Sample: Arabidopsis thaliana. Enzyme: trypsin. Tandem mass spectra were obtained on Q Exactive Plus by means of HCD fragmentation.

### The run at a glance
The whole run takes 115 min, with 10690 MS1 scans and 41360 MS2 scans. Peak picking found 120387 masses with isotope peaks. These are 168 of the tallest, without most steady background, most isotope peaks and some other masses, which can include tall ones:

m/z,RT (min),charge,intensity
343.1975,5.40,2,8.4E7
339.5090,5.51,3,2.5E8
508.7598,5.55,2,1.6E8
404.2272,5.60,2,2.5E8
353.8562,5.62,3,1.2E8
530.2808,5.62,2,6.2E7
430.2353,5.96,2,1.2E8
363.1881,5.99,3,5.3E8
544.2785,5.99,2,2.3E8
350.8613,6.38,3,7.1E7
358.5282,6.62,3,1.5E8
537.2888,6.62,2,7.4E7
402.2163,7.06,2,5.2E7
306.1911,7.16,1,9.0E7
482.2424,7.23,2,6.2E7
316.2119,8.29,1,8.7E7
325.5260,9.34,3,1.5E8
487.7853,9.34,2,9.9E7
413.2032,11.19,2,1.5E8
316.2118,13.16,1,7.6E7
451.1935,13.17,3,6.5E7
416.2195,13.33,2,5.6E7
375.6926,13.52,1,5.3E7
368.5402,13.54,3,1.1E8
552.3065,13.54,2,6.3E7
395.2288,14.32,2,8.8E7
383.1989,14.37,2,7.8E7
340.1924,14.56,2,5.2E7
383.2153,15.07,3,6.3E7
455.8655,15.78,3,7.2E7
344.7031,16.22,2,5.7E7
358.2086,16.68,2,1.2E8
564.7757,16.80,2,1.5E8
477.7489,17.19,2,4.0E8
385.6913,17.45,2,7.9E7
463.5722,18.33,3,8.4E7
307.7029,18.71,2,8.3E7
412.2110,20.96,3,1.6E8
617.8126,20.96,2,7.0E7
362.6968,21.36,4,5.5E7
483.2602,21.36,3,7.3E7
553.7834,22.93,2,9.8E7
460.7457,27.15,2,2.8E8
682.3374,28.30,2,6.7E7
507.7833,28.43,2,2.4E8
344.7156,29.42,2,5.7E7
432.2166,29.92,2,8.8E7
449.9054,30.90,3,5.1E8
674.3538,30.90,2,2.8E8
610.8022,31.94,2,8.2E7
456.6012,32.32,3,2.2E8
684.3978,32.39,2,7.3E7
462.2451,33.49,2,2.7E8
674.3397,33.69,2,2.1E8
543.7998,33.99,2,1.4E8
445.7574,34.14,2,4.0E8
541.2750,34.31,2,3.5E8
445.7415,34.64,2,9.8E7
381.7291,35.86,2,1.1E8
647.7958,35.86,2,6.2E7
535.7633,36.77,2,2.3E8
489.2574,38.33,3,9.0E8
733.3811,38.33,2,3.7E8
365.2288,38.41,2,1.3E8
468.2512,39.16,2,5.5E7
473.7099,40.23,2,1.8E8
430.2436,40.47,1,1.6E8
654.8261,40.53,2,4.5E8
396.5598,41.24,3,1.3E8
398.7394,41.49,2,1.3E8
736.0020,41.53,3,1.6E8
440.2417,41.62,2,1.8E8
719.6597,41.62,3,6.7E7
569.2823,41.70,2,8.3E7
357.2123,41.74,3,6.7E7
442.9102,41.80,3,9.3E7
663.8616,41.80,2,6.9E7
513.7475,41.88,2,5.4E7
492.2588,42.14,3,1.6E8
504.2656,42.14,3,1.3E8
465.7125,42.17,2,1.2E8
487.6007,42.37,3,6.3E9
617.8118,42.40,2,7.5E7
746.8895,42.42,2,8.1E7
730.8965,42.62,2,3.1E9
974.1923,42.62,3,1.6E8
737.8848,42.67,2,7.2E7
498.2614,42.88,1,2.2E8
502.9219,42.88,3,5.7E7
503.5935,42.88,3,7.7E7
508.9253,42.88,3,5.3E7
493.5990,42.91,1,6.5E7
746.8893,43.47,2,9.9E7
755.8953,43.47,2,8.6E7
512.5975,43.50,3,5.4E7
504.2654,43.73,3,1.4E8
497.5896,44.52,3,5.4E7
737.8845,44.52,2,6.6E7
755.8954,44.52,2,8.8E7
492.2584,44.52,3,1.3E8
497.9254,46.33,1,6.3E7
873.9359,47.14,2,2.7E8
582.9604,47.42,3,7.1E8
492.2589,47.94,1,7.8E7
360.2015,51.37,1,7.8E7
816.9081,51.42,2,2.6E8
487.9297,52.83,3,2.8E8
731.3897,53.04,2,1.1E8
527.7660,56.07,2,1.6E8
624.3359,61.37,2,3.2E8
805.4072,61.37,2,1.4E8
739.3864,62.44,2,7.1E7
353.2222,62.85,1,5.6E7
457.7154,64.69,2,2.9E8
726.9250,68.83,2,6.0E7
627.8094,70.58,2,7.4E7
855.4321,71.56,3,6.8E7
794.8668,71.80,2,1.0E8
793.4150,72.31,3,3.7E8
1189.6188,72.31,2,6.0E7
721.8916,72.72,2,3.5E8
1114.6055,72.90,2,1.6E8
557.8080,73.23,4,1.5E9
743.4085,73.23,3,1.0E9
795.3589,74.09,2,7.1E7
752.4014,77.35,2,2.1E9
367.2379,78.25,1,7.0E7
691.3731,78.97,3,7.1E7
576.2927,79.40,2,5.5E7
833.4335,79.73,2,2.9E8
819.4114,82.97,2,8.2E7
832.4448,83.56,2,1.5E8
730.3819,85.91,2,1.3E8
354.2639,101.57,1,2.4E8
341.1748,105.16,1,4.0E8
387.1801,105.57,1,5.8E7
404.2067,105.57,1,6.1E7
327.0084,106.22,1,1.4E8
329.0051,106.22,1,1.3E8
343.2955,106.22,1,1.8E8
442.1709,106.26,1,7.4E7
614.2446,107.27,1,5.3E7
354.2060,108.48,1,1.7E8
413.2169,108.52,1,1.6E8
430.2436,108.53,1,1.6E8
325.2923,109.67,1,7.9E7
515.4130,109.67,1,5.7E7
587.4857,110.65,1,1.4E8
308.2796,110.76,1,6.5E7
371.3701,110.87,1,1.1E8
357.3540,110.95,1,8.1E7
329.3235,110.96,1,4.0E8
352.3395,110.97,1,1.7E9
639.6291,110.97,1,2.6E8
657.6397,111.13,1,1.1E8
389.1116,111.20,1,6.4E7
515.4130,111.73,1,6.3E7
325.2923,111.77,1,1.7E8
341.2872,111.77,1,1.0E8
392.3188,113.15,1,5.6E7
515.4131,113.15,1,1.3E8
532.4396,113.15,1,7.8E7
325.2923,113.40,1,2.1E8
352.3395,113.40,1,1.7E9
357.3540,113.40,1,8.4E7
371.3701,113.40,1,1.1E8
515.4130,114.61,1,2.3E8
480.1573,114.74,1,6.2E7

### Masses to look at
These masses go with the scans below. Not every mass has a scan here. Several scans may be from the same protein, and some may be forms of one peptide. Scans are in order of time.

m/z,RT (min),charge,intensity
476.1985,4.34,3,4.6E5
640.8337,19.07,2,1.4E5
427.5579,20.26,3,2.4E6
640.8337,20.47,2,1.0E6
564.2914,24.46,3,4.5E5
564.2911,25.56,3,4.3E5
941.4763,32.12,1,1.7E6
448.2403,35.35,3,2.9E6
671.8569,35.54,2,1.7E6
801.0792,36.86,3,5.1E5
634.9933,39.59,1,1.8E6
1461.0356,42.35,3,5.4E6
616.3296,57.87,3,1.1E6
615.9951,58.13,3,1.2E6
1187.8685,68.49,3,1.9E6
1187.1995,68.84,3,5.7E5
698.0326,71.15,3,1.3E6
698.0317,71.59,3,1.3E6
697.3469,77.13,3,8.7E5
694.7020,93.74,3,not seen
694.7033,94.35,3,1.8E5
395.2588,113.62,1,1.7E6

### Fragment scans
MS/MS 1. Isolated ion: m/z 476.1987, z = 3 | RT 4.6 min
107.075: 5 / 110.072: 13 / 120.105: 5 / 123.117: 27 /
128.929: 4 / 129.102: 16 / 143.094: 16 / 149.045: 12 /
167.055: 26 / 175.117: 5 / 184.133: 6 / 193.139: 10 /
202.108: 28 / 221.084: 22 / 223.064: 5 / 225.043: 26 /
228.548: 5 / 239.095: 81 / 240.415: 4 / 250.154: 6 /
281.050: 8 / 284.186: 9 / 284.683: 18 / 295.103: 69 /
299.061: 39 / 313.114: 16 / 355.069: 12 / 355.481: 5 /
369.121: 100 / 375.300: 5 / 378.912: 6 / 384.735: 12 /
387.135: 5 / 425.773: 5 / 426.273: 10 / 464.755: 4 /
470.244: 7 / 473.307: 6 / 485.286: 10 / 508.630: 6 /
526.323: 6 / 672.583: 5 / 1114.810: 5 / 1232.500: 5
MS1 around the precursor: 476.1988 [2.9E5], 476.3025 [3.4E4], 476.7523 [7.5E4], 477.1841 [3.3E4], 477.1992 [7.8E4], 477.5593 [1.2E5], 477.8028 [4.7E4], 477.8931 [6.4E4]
Candidates, best first: no confident match

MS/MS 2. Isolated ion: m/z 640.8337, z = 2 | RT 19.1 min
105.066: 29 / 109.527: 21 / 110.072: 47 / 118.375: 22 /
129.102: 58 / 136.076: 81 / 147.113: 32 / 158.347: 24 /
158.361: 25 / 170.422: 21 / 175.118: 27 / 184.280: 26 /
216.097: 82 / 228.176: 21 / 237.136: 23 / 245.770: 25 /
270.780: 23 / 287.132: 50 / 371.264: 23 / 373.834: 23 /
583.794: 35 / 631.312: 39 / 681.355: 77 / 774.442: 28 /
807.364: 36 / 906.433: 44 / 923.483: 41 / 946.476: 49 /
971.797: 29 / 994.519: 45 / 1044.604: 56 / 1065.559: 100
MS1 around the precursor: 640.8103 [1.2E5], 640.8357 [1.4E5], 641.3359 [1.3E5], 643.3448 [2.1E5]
Candidates, best first:
1. SQAAK[+114.0429]TYLER | 0.99
Source protein: Proteasome subunit alpha type-1-A (PAF1, P34066) (or a close relative)
Peak assignments:
175.118: y1 +R
681.355: y5
923.483: y6 +K[+114.0429]
994.519: y7 +A
1065.559: y8 +A
216.097: b2 +SQ
287.132: b3 +A
136.076: immonium Y

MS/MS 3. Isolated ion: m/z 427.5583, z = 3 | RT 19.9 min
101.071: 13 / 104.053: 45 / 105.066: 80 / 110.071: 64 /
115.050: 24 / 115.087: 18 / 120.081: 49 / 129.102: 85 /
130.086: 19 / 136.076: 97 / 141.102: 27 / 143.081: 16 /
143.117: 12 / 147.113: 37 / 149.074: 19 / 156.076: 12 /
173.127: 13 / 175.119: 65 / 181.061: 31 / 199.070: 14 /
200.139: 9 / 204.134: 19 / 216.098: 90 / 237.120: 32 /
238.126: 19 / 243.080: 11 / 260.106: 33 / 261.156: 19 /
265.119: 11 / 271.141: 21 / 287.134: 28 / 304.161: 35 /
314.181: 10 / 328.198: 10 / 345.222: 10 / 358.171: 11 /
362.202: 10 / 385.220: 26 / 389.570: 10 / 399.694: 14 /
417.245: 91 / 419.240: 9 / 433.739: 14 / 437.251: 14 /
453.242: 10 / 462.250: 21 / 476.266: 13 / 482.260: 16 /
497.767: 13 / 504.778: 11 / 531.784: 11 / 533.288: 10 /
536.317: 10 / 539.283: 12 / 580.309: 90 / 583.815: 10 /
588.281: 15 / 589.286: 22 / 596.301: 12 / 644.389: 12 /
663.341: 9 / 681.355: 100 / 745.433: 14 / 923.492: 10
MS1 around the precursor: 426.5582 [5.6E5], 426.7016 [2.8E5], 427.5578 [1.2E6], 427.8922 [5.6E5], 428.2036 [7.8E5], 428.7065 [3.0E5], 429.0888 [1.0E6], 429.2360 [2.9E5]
The same neutral mass as scan 2, at another charge. Shared peaks include scan 2's b2, b3, y1, y5 and y6.
Candidates, best first:
1. SQAAK[+114.0429]TYLER | 0.99
Source protein: Proteasome subunit alpha type-1-A (PAF1, P34066) (or a close relative)
Peak assignments:
175.119: y1 +R
304.161: y2 +E
417.245: y3 +L
580.309: y4 +Y
681.355: y5 +T
923.492: y6 +K[+114.0429]
462.250: y6(2+)
497.767: y7(2+) +A
533.288: y8(2+) +A
216.098: b2 +SQ
287.134: b3 +A
358.171: b4 +A
663.341: y5-H2O
453.242: y6-H2O(2+)
199.070: b2-NH3
115.087: int. AA-CO
143.081: int. AA
265.119: int. TY
271.141: int. QAA
314.181: int. AK[+114.0429]
385.220: int. AAK[+114.0429]
101.071: immonium Q
136.076: immonium Y

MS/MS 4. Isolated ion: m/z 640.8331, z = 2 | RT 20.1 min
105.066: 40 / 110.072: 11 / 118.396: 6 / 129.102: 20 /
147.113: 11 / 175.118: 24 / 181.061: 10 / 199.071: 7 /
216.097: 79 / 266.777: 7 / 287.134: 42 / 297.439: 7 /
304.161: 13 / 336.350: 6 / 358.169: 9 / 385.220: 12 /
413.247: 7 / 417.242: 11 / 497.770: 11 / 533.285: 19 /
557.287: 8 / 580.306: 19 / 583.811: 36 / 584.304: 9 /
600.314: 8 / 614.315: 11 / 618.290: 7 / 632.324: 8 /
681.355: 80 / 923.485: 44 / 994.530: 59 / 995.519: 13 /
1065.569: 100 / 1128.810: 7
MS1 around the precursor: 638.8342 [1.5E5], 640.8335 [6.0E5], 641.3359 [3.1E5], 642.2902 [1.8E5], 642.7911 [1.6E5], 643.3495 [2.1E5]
Same precursor as scan 2. Recurring here: that scan's b2, b3, y1, y5, y6, y7 and y8.
Candidates, best first:
1. SQAAK[+114.0429]TYLER | 0.99
Source protein: Proteasome subunit alpha type-1-A (PAF1, P34066) (or a close relative)
Peak assignments:
175.118: y1 +R
304.161: y2 +E
417.242: y3 +L
580.306: y4 +Y
681.355: y5 +T
923.485: y6 +K[+114.0429]
994.530: y7 +A
497.770: y7(2+)
1065.569: y8 +A
533.285: y8(2+)
216.097: b2 +SQ
287.134: b3 +A
358.169: b4 +A
600.314: b5 +K[+114.0429]
199.071: b2-NH3
632.324: prec-NH3(2+)
385.220: int. AAK[+114.0429]

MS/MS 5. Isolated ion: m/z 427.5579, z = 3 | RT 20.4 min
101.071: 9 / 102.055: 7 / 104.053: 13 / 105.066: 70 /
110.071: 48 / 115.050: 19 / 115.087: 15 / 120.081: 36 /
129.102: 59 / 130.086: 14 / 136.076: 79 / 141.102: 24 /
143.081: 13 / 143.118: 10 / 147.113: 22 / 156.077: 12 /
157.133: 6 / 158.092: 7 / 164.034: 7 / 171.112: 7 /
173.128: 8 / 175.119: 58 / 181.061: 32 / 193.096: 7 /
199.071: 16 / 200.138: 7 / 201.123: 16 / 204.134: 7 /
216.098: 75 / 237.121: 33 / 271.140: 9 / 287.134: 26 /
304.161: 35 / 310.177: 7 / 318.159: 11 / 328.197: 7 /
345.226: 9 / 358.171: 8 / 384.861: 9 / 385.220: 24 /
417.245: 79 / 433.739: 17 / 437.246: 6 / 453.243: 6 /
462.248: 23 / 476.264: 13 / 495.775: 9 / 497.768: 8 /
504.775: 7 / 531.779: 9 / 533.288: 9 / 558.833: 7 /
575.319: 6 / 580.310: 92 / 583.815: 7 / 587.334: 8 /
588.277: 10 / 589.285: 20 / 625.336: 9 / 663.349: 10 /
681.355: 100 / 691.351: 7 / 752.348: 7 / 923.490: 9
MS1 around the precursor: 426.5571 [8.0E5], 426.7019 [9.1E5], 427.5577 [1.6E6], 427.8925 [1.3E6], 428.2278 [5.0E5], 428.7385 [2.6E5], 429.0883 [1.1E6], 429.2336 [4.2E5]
The same neutral mass as scan 4, in a different charge state and at about the same time. The peaks in common include scan 4's y1, y2, y3, y4, y5, y6, y7(2+) and y8(2+).
Candidates, best first:
1. SQAAK[+114.0429]TYLER | 0.99
Source protein: Proteasome subunit alpha type-1-A (PAF1, P34066) (or a close relative)
Peak assignments:
175.119: y1 +R
304.161: y2 +E
417.245: y3 +L
580.310: y4 +Y
681.355: y5 +T
923.490: y6 +K[+114.0429]
462.248: y6(2+)
497.768: y7(2+) +A
533.288: y8(2+) +A
216.098: b2 +SQ
287.134: b3 +A
358.171: b4 +A
158.092: y1-NH3
663.349: y5-H2O
453.243: y6-H2O(2+)
199.071: b2-NH3
115.087: int. AA-CO
143.081: int. AA
271.140: int. QAA
385.220: int. AAK[+114.0429]
101.071: immonium Q
102.055: immonium E
136.076: immonium Y

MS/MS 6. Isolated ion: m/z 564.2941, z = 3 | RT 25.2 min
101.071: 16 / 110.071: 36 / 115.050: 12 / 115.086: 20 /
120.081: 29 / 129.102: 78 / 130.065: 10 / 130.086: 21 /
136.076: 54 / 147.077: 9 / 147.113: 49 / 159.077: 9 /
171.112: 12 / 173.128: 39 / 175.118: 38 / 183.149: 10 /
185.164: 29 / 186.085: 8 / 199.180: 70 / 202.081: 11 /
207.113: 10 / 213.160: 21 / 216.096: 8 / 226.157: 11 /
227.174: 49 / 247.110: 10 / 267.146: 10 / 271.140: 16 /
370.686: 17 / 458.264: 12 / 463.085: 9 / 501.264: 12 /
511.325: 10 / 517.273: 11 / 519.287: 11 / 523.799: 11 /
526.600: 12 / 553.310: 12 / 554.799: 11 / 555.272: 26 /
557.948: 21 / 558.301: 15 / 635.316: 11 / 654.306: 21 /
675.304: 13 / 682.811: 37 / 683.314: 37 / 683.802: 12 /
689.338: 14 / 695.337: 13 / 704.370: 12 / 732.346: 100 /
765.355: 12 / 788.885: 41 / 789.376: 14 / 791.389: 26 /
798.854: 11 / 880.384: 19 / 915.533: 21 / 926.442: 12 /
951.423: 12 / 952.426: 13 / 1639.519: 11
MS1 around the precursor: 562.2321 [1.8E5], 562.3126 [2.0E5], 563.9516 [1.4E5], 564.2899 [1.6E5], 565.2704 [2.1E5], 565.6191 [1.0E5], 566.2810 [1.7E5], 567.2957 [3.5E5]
Candidates, best first:
1. ILVGNK[+114.0429]ADMDESKR picked at isotope +1 | 0.99
Source protein: Ras-related protein RABE1c (RABE1C, P28186) (or a close relative)
Peak assignments:
175.118: y1 +R
519.287: y4 +ESK
765.355: y6 +MD
880.384: y7 +D
951.423: y8 +A
654.306: y10(2+) +NK[+114.0429]
682.811: y11(2+) +G
732.346: y12(2+) +V
788.885: y13(2+) +L
227.174: b2 +IL
199.180: a2
557.948: prec-H2O(3+)
271.140: int. VGN
683.314: y11(2+)+i
952.426: y8+i

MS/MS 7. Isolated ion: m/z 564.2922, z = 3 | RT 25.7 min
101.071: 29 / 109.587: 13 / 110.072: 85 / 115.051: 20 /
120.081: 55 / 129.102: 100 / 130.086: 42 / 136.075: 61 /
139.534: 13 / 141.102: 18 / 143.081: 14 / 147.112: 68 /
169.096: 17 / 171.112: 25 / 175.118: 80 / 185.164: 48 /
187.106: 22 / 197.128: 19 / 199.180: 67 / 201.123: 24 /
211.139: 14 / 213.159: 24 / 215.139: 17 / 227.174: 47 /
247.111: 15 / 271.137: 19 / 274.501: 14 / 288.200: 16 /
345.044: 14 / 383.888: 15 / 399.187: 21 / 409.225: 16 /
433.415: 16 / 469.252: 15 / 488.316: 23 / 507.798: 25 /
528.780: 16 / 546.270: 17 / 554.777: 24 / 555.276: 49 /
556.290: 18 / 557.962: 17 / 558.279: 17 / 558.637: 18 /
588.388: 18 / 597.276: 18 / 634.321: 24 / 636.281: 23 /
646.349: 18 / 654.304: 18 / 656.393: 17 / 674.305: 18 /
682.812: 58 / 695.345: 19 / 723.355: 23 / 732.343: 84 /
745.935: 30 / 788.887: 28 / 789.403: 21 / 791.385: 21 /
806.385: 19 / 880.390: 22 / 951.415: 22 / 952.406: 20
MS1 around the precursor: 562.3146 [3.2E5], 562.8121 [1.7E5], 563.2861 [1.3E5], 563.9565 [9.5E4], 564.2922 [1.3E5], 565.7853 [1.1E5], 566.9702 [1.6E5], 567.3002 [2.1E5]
Candidates, best first:
1. ILVGNK[+114.0429]ADMDESKR picked at isotope +1 | 0.99
Source protein: Ras-related protein RABE1c (RABE1C, P28186) (or a close relative)
Peak assignments:
175.118: y1 +R
634.321: y5
880.390: y7 +DM
951.415: y8 +A
597.276: y9(2+) +K[+114.0429]
654.304: y10(2+) +N
682.812: y11(2+) +G
732.343: y12(2+) +V
788.887: y13(2+) +L
227.174: b2 +IL
528.780: b9(2+)
674.305: y11-NH3(2+)
723.355: y12-H2O(2+)
199.180: a2
557.962: prec-H2O(3+)
558.279: prec-NH3(3+)
271.137: int. VGN

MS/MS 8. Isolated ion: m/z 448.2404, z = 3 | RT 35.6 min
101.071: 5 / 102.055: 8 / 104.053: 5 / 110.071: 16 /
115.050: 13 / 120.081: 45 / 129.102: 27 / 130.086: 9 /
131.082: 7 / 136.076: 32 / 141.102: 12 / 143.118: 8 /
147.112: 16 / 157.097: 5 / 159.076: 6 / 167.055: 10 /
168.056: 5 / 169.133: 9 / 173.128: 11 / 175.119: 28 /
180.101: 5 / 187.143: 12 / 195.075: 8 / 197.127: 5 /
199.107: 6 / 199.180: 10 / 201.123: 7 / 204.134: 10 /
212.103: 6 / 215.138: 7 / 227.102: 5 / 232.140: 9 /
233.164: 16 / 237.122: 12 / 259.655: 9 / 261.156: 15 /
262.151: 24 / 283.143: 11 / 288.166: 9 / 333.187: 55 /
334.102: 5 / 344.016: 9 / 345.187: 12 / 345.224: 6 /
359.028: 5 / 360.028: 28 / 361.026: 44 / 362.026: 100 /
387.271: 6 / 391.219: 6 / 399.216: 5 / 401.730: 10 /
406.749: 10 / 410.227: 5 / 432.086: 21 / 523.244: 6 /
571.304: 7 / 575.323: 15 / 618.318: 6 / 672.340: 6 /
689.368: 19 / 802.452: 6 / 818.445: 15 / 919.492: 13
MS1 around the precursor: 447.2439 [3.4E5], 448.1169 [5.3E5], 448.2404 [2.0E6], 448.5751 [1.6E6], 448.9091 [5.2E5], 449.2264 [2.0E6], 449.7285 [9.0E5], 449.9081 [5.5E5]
Candidates, best first:
1. NPESLLNK[+114.0429]ASR | 0.99
Source protein: Probably inactive leucine-rich repeat receptor-like protein kinase At3g28040 (At3g28040, Q9LRT1)
Peak assignments:
175.119: y1 +R
262.151: y2 +S
333.187: y3 +A
575.323: y4 +K[+114.0429]
288.166: y4(2+)
689.368: y5 +N
345.187: y5(2+)
802.452: y6 +L
401.730: y6(2+)
410.227: y10(3+)
212.103: b2 +NP
672.340: y5-NH3
195.075: b2-NH3
523.244: b5-H2O
102.055: immonium E

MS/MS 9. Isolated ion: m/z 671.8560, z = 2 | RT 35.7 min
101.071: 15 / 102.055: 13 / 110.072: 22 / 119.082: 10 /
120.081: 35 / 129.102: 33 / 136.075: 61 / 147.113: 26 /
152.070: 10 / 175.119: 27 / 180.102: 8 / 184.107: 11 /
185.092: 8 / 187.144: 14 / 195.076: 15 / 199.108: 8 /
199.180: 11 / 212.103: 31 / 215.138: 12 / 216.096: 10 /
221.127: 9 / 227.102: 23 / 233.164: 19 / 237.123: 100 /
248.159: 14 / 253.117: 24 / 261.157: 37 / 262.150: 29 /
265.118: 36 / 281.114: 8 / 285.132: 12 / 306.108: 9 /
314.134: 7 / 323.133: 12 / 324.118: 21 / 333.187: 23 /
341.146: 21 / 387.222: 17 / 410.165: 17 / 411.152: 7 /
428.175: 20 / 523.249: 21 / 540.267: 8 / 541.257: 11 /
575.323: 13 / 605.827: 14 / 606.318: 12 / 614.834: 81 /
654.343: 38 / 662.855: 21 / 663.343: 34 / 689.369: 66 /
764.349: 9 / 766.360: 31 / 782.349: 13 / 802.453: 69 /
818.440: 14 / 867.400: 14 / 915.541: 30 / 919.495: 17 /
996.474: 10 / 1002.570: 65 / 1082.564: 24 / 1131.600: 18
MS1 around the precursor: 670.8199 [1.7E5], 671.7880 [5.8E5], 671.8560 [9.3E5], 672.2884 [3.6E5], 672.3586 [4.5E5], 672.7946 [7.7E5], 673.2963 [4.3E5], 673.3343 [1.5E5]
Same neutral mass as scan 8, in a different charge state and at about the same time. Shared peaks include scan 8's b2, y1, y2, y3, y4, y5 and y6.
Candidates, best first:
1. NPESLLNK[+114.0429]ASR | 0.99
Source protein: Probably inactive leucine-rich repeat receptor-like protein kinase At3g28040 (At3g28040, Q9LRT1)
Peak assignments:
175.119: y1 +R
262.150: y2 +S
333.187: y3 +A
575.323: y4 +K[+114.0429]
689.369: y5 +N
802.453: y6 +L
915.541: y7 +L
1002.570: y8 +S
1131.600: y9 +E
614.834: y10(2+) +P
212.103: b2 +NP
341.146: b3 +E
428.175: b4 +S
541.257: b5 +L
654.343: b6 +L
605.827: y10-H2O(2+)
606.318: y10-NH3(2+)
195.076: b2-NH3
323.133: b3-H2O
324.118: b3-NH3
410.165: b4-H2O
411.152: b4-NH3
523.249: b5-H2O
184.107: a2
662.855: prec-H2O(2+)
663.343: prec-NH3(2+)
199.108: int. PE-CO
227.102: int. PE
314.134: int. PES
102.055: immonium E

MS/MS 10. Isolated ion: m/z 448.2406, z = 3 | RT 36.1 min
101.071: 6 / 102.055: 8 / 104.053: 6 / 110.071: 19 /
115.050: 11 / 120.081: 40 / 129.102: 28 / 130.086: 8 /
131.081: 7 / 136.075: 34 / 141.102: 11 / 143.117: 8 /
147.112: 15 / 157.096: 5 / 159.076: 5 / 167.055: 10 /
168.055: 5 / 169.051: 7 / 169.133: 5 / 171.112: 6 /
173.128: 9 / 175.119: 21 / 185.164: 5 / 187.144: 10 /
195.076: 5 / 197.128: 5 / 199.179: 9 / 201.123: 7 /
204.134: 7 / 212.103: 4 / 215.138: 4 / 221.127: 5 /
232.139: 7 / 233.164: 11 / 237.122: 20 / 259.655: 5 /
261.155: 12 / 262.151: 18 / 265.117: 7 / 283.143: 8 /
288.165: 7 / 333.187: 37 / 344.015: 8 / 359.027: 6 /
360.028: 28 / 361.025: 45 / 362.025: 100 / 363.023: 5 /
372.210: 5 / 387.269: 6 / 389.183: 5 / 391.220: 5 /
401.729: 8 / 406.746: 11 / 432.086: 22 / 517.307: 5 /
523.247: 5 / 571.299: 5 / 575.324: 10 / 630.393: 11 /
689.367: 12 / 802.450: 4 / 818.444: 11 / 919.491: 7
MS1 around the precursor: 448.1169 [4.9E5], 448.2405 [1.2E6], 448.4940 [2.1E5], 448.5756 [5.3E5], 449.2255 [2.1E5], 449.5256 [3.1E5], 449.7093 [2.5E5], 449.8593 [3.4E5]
Same precursor as scan 8. The peaks in common include that scan's y1, y2, y3, y4, y4(2+), y5, y6 and y6(2+).
Candidates, best first:
1. NPESLLNK[+114.0429]ASR | 0.99
Source protein: Probably inactive leucine-rich repeat receptor-like protein kinase At3g28040 (At3g28040, Q9LRT1)
Peak assignments:
175.119: y1 +R
262.151: y2 +S
333.187: y3 +A
575.324: y4 +K[+114.0429]
288.165: y4(2+)
689.367: y5 +N
802.450: y6 +L
401.729: y6(2+)
212.103: b2 +NP
195.076: b2-NH3
523.247: b5-H2O
102.055: immonium E

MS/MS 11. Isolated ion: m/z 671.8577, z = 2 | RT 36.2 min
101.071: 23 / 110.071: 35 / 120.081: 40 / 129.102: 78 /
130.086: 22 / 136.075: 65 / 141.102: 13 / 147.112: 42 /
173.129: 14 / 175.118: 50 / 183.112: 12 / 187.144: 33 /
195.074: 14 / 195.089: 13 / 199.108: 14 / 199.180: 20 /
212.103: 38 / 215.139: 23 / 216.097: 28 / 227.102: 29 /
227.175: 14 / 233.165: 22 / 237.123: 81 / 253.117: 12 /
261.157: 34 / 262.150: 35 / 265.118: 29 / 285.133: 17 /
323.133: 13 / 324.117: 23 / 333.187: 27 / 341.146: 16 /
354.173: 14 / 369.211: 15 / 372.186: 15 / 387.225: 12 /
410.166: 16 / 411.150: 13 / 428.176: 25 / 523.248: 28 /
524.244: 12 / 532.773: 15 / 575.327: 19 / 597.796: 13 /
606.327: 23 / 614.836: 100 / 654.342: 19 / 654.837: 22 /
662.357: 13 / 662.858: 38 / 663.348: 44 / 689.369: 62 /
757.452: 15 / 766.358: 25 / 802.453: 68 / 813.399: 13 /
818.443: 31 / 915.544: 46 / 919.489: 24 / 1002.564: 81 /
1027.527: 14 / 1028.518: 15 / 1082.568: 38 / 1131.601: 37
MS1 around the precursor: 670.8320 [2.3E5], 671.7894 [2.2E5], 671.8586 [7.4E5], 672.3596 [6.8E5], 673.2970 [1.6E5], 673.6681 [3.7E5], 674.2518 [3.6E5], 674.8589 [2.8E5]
The same neutral mass as scan 10, at another charge and at about the same time. Shared peaks include scan 10's b2, y1, y2, y3, y4, y5 and y6.
Candidates, best first:
1. NPESLLNK[+114.0429]ASR | 0.99
Source protein: Probably inactive leucine-rich repeat receptor-like protein kinase At3g28040 (At3g28040, Q9LRT1)
Peak assignments:
175.118: y1 +R
262.150: y2 +S
333.187: y3 +A
575.327: y4 +K[+114.0429]
689.369: y5 +N
802.453: y6 +L
915.544: y7 +L
1002.564: y8 +S
1131.601: y9 +E
614.836: y10(2+) +P
212.103: b2 +NP
341.146: b3 +E
428.176: b4 +S
654.342: b6 +LL
606.327: y10-NH3(2+)
195.074: b2-NH3
323.133: b3-H2O
324.117: b3-NH3
410.166: b4-H2O
411.150: b4-NH3
523.248: b5-H2O
532.773: b9-NH3(2+)
662.858: prec-H2O(2+)
663.348: prec-NH3(2+)
199.108: int. PE-CO
199.180: int. LL-CO
227.102: int. PE
227.175: int. LL

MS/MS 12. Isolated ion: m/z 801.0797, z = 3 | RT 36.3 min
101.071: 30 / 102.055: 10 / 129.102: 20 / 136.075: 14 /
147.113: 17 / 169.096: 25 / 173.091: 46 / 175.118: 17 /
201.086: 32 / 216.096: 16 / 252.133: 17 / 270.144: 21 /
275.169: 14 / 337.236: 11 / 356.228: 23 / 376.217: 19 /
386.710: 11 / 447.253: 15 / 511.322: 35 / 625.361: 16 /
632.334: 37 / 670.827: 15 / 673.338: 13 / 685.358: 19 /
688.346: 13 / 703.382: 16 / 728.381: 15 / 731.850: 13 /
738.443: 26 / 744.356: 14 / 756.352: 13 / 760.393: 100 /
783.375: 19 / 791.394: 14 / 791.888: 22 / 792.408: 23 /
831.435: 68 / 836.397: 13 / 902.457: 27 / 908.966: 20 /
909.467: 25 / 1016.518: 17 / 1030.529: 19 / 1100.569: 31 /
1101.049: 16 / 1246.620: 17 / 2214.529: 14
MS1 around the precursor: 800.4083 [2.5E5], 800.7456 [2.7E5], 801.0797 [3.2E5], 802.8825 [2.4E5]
Candidates, best first:
1. AEPATIK[+114.0429]ISQTDQAAGAGQATQK picked at isotope +2 | 0.98
Source protein: Ras-related protein RABE1c (RABE1C, P28186)
Peak assignments:
147.113: y1 +K
275.169: y2 +Q
376.217: y3 +T
447.253: y4 +A
632.334: y6 +GQ
703.382: y7 +A
760.393: y8 +G
831.435: y9 +A
902.457: y10 +A
1030.529: y11 +Q
1246.620: y13 +TD
908.966: y17(2+)
201.086: b2 +AE
685.358: b12(2+)
129.102: y1-H2O
173.091: a2
270.144: a3
169.096: int. PA
216.096: int. SQ
356.228: int. IK[+114.0429]
101.071: immonium Q
102.055: immonium E
909.467: y17(2+)+i

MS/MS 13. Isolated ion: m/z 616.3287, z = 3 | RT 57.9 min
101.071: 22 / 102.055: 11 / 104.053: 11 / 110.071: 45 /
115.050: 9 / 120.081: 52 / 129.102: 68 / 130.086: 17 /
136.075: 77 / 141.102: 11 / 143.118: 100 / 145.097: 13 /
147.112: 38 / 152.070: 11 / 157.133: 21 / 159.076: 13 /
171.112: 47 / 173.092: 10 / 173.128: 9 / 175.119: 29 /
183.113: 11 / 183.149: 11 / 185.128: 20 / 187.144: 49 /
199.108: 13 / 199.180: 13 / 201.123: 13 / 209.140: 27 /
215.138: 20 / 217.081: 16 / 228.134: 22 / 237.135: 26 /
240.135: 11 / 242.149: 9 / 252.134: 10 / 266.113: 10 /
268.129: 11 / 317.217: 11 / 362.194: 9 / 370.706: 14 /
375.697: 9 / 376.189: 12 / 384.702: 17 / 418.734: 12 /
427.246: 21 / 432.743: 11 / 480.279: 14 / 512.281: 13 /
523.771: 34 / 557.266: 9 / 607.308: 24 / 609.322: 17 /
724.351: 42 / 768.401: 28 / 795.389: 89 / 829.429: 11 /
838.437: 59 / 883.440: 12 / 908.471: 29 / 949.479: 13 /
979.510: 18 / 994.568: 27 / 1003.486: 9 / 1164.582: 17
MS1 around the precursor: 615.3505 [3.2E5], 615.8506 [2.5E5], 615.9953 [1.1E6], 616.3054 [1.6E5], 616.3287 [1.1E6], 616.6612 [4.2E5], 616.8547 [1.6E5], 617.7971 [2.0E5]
Candidates, best first:
1. AVPTAK[+114.0429]GQALADEYGIK picked at isotope +1 | 0.99
Source protein: Ras-related protein RABE1c (RABE1C, P28186) (or a close relative)
Peak assignments:
147.112: y1 +K
317.217: y3 +GI
480.279: y4 +Y
609.322: y5 +E
724.351: y6 +D
795.389: y7 +A
908.471: y8 +L
979.510: y9 +A
1164.582: y11 +GQ
838.437: y15(2+)
171.112: b2 +AV
129.102: y1-H2O
130.086: y1-NH3
829.429: y15-H2O(2+)
143.118: a2
512.281: int. PTAK[+114.0429]
101.071: immonium Q
102.055: immonium E
136.075: immonium Y

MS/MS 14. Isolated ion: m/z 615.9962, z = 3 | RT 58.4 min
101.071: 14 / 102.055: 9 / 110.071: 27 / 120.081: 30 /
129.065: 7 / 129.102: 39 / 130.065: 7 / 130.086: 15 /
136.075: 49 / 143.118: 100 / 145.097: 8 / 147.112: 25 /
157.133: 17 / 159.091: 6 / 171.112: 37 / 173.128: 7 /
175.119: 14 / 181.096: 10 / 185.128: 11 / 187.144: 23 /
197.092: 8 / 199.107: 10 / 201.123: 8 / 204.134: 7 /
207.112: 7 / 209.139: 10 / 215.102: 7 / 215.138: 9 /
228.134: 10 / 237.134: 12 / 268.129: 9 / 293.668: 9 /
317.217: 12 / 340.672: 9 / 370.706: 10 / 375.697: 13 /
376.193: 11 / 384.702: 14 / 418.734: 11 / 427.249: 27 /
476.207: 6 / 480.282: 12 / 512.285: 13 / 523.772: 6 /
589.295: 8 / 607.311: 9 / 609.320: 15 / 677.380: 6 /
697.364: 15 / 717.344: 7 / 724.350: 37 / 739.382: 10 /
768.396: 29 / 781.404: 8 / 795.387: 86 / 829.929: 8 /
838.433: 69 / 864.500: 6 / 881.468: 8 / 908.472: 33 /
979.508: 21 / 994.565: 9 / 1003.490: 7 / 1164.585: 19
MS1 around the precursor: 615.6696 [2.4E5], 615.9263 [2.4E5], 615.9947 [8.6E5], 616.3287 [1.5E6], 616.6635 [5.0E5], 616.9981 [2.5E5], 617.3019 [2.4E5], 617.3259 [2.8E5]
Candidates, best first:
1. AVPTAK[+114.0429]GQALADEYGIK | 0.99
Source protein: Ras-related protein RABE1c (RABE1C, P28186) (or a close relative)
Peak assignments:
147.112: y1 +K
317.217: y3 +GI
480.282: y4 +Y
609.320: y5 +E
724.350: y6 +D
795.387: y7 +A
908.472: y8 +L
979.508: y9 +A
1164.585: y11 +GQ
739.382: y13(2+) +AK[+114.0429]
838.433: y15(2+) +PT
171.112: b2 +AV
129.102: y1-H2O
130.086: y1-NH3
143.118: a2
157.133: int. AL-CO
181.096: int. PT-H2O
185.128: int. AL
199.107: int. PT
512.285: int. PTAK[+114.0429]
697.364: int. PTAK[+114.0429]GQ
101.071: immonium Q
102.055: immonium E
136.075: immonium Y

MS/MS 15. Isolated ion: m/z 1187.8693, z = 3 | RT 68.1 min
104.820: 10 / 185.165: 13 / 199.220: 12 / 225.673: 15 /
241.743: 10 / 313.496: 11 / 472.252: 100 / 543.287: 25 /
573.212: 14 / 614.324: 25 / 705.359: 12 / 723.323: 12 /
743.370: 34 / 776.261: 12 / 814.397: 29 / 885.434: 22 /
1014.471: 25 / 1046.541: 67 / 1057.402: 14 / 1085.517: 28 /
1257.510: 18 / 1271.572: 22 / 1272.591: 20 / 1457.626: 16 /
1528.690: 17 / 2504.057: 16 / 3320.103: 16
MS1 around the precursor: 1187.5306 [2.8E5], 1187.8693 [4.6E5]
Candidates, best first:
1. VIDTFEK[+114.0429]VPEEEEGEGEAGEGEAEAAEAAPAER picked at isotope +2 | 0.90
Source protein: Proteasome subunit alpha type-1-A (PAF1, P34066)
Peak assignments:
472.252: y4
543.287: y5 +A
614.324: y6 +A
743.370: y7 +E
814.397: y8 +A
885.434: y9 +A
1014.471: y10 +E
1085.517: y11 +A
1271.572: y13 +GE
1457.626: y15 +GE
1528.690: y16 +A
1257.510: y25(2+)
705.359: b6
1046.541: b8 +K[+114.0429]V
185.165: a2

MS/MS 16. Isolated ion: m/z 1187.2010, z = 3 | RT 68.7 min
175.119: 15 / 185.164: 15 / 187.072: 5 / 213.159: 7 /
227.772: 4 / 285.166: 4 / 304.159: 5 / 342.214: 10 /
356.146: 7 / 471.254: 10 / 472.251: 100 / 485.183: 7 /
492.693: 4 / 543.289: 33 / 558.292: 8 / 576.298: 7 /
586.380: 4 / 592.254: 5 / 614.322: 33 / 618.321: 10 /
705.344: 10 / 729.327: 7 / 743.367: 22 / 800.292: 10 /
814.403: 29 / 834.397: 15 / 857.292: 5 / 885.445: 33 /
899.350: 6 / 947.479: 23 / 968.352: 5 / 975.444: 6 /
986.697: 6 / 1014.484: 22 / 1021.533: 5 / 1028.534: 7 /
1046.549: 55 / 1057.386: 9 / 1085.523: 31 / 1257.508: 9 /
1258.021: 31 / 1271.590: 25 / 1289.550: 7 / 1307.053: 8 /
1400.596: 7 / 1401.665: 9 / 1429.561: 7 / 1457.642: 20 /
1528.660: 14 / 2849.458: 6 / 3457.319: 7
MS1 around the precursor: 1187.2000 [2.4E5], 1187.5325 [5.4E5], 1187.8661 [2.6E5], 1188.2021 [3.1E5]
Candidates, best first:
1. VIDTFEK[+114.0429]VPEEEEGEGEAGEGEAEAAEAAPAER | 0.99
Source protein: Proteasome subunit alpha type-1-A (PAF1, P34066)
Peak assignments:
175.119: y1 +R
304.159: y2 +E
472.251: y4 +PA
543.289: y5 +A
614.322: y6 +A
743.367: y7 +E
814.403: y8 +A
885.445: y9 +A
1014.484: y10 +E
1085.523: y11 +A
1271.590: y13 +GE
1457.642: y15 +GE
729.327: y15(2+)
1528.660: y16 +A
1257.508: y25(2+)
1307.053: y26(2+) +V
213.159: b2 +VI
576.298: b5 +DTF
705.344: b6 +E
947.479: b7 +K[+114.0429]
1046.549: b8 +V
1401.665: b11 +PEE
558.292: b5-H2O
1028.534: b8-H2O
1400.596: b26-NH3(2+)
185.164: a2
187.072: int. EG
342.214: int. K[+114.0429]V
356.146: int. PEE
471.254: int. EK[+114.0429]V
485.183: int. PEEE
618.321: int. FEK[+114.0429]V

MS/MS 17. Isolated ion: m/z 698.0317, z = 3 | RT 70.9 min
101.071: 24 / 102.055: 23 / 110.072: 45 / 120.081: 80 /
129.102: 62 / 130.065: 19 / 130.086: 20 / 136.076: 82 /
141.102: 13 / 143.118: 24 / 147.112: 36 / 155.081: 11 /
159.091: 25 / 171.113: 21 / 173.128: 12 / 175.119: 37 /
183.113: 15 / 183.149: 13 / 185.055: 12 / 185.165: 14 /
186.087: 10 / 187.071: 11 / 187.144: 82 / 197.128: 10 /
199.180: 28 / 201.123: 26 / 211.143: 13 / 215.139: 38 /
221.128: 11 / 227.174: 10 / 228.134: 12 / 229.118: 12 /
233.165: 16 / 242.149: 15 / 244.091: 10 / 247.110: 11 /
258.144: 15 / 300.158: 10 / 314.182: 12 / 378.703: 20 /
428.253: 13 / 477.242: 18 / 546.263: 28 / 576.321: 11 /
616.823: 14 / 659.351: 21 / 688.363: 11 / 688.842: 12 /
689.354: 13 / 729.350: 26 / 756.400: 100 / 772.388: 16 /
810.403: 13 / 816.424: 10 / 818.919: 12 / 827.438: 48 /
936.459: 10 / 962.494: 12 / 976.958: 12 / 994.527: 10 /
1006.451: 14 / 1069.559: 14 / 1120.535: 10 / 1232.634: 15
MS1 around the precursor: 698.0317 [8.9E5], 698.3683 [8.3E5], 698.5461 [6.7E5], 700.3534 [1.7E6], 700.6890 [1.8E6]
Candidates, best first:
1. IGEGVFGTVYK[+114.0429]APLGEQGR | 0.99
Source protein: Probably inactive leucine-rich repeat receptor-like protein kinase At3g28040 (At3g28040, Q9LRT1)
Peak assignments:
175.119: y1 +R
546.263: y5
659.351: y6 +L
756.400: y7 +P
378.703: y7(2+)
827.438: y8 +A
1232.634: y10 +YK[+114.0429]
616.823: y10(2+)
818.919: y14(2+)
171.113: b2 +IG
300.158: b3 +E
810.403: y8-NH3
143.118: a2
244.091: int. GEG
258.144: int. GTV
477.242: int. YK[+114.0429]A
101.071: immonium Q
102.055: immonium E
120.081: immonium F
136.076: immonium Y

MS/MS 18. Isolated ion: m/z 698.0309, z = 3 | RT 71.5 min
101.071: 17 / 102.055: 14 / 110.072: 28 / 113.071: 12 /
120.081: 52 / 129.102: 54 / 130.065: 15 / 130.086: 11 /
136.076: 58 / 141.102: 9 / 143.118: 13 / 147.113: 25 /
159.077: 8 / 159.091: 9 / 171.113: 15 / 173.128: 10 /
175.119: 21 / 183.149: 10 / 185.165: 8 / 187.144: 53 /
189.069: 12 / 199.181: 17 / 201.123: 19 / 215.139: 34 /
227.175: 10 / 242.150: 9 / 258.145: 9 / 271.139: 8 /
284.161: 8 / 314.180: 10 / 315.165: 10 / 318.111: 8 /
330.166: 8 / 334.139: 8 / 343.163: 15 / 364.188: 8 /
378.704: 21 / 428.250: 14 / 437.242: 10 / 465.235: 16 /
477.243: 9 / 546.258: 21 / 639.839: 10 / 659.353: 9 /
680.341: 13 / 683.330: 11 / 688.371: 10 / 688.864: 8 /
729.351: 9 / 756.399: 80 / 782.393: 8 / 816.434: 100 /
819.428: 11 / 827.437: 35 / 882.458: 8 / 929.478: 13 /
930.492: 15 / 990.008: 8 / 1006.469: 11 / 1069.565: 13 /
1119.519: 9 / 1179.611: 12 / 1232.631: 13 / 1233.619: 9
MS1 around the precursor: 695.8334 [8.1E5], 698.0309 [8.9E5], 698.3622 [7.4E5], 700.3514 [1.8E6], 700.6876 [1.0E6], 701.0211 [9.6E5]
The same precursor as scan 17. Shared peaks include scan 17's b2, y1, y5, y6, y7, y7(2+), y8 and y10.
Candidates, best first:
1. IGEGVFGTVYK[+114.0429]APLGEQGR | 0.99
Source protein: Probably inactive leucine-rich repeat receptor-like protein kinase At3g28040 (At3g28040, Q9LRT1)
Peak assignments:
175.119: y1 +R
546.258: y5
659.353: y6 +L
756.399: y7 +P
378.704: y7(2+)
827.437: y8 +A
1069.565: y9 +K[+114.0429]
1232.631: y10 +Y
990.008: y18(2+)
171.113: b2 +IG
143.118: a2
258.145: int. GTV
343.163: int. GEGV
364.188: int. TVY
477.243: int. YK[+114.0429]A
101.071: immonium Q
102.055: immonium E
120.081: immonium F
136.076: immonium Y

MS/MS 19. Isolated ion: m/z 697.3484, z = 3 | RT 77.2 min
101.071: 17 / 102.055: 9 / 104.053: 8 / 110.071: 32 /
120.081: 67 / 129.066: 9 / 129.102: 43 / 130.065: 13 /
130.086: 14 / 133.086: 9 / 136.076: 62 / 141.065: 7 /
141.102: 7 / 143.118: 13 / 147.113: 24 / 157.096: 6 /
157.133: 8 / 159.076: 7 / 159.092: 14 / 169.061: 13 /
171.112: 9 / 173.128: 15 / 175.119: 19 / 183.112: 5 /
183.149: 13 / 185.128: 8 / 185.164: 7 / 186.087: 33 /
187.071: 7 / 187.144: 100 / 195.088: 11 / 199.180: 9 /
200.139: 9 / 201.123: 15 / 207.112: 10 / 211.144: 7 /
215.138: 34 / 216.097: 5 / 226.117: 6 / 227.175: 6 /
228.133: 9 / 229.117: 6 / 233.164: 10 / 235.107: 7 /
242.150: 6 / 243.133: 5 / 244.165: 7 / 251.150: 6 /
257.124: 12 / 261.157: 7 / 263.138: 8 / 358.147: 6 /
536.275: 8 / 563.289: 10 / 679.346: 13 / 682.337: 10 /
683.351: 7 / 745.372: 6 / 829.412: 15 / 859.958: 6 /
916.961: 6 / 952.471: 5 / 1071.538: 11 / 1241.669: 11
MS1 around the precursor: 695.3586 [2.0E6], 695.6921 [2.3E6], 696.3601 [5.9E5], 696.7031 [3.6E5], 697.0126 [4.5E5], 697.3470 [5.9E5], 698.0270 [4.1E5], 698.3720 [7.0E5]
Candidates, best first:
1. GQALADEYGIK[+114.0429]FFETSAK picked at isotope +1 | 0.90
Source protein: Ras-related protein RABE1c (RABE1C, P28186) (or a close relative)
Peak assignments:
147.113: y1 +K
682.337: y6
829.412: y7 +F
1071.538: y8 +K[+114.0429]
536.275: y8(2+)
1241.669: y10 +GI
916.961: y15(2+)
952.471: y16(2+) +A
186.087: b2 +GQ
257.124: b3 +A
129.102: y1-H2O
130.086: y1-NH3
200.139: y2-H2O
201.123: y2-NH3
169.061: b2-NH3
101.071: immonium Q
102.055: immonium E
120.081: immonium F
136.076: immonium Y

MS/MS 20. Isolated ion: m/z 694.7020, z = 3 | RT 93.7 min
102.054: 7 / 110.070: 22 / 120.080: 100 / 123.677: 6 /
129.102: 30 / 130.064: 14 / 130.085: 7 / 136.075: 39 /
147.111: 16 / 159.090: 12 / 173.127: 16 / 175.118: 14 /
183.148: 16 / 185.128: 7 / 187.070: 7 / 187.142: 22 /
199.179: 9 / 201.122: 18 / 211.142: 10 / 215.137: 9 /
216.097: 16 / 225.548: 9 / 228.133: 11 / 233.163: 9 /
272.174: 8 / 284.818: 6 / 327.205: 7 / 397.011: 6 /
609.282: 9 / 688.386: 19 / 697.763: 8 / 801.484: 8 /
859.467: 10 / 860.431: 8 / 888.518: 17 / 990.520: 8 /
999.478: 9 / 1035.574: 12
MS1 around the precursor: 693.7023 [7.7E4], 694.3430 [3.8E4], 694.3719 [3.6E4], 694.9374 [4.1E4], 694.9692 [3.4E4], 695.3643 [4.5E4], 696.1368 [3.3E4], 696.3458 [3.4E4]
Candidates, best first:
1. TNLNVEEVFFSIAK[+114.0429]DIK picked at isotope +1 | 0.90
Source protein: a variant or close relative of Ras-related protein RABE1c (RABE1C, P28186)
Peak assignments:
147.111: y1 +K
688.386: y5
801.484: y6 +I
888.518: y7 +S
1035.574: y8 +F
990.520: y16(2+)
216.097: b2 +TN
129.102: y1-H2O
130.085: y1-NH3
102.054: immonium E
120.080: immonium F

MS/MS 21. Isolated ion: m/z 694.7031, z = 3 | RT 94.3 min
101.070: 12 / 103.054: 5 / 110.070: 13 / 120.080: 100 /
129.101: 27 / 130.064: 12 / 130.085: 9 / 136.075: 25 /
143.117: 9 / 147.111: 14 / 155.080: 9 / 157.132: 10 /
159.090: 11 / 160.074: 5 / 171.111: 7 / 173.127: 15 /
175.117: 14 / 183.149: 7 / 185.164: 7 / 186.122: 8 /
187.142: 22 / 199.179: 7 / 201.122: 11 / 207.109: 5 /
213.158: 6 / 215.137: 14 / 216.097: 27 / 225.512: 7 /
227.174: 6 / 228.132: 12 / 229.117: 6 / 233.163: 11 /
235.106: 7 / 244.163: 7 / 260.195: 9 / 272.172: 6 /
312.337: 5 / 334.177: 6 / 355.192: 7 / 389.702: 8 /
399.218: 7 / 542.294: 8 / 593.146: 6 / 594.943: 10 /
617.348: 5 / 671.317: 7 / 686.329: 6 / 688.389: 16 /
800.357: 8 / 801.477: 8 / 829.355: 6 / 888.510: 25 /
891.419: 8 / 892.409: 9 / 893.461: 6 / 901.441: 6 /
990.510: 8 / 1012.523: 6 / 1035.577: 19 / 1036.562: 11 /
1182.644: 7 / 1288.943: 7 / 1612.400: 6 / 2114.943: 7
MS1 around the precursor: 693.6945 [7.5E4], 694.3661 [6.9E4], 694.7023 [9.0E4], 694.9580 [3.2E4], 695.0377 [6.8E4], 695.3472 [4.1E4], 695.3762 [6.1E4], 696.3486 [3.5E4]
Candidates, best first:
1. TNLNVEEVFFSIAK[+114.0429]DIK picked at isotope +1 | 0.99
Source protein: a variant or close relative of Ras-related protein RABE1c (RABE1C, P28186)
Peak assignments:
147.111: y1 +K
260.195: y2 +I
688.389: y5 +AK[+114.0429]D
801.477: y6 +I
888.510: y7 +S
1035.577: y8 +F
1182.644: y9 +F
990.510: y16(2+)
216.097: b2 +TN
542.294: b5 +LNV
129.101: y1-H2O
130.085: y1-NH3
120.080: immonium F

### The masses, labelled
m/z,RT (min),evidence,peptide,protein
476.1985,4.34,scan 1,unlabelled,-
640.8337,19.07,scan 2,SQAAK[+114.0429]TYLER,PAF1 (or a close relative)
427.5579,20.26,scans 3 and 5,SQAAK[+114.0429]TYLER,PAF1 (or a close relative)
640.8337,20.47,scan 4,SQAAK[+114.0429]TYLER,PAF1 (or a close relative)
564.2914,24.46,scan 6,ILVGNK[+114.0429]ADMDESKR picked at isotope +1,RABE1C (or a close relative)
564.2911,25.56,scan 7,ILVGNK[+114.0429]ADMDESKR picked at isotope +1,RABE1C (or a close relative)
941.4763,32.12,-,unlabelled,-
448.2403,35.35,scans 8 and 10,NPESLLNK[+114.0429]ASR,At3g28040
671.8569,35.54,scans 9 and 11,NPESLLNK[+114.0429]ASR,At3g28040
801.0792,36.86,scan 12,AEPATIK[+114.0429]ISQTDQAAGAGQATQK picked at isotope +2,RABE1C
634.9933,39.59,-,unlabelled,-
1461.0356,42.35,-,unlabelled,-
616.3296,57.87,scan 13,AVPTAK[+114.0429]GQALADEYGIK picked at isotope +1,RABE1C (or a close relative)
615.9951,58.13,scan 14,AVPTAK[+114.0429]GQALADEYGIK,RABE1C (or a close relative)
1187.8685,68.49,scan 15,VIDTFEK[+114.0429]VPEEEEGEGEAGEGEAEAAEAAPAER picked at isotope +2,PAF1
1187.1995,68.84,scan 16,VIDTFEK[+114.0429]VPEEEEGEGEAGEGEAEAAEAAPAER,PAF1
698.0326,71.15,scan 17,IGEGVFGTVYK[+114.0429]APLGEQGR,At3g28040
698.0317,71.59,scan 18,IGEGVFGTVYK[+114.0429]APLGEQGR,At3g28040
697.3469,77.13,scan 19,GQALADEYGIK[+114.0429]FFETSAK picked at isotope +1,RABE1C (or a close relative)
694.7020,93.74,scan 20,TNLNVEEVFFSIAK[+114.0429]DIK picked at isotope +1,a variant or close relative of RABE1C
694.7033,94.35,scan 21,TNLNVEEVFFSIAK[+114.0429]DIK picked at isotope +1,a variant or close relative of RABE1C
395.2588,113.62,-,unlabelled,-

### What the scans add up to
- Scans 2, 3, 4, 5, 15 and 16: 2 peptides of Proteasome subunit alpha type-1-A (PAF1, P34066). These scans cover residues 165-174 and 231-263 of its 278 residues. 1 of the peptides could also come from a close relative.
- Scans 6, 7, 12, 13, 14, 19, 20 and 21: 5 peptides of Ras-related protein RABE1c (RABE1C, P28186) or of its close relatives.
- Scans 8, 9, 10, 11, 17 and 18: 2 peptides of Probably inactive leucine-rich repeat receptor-like protein kinase At3g28040 (At3g28040, Q9LRT1). These scans cover residues 721-750 of its 1016 residues.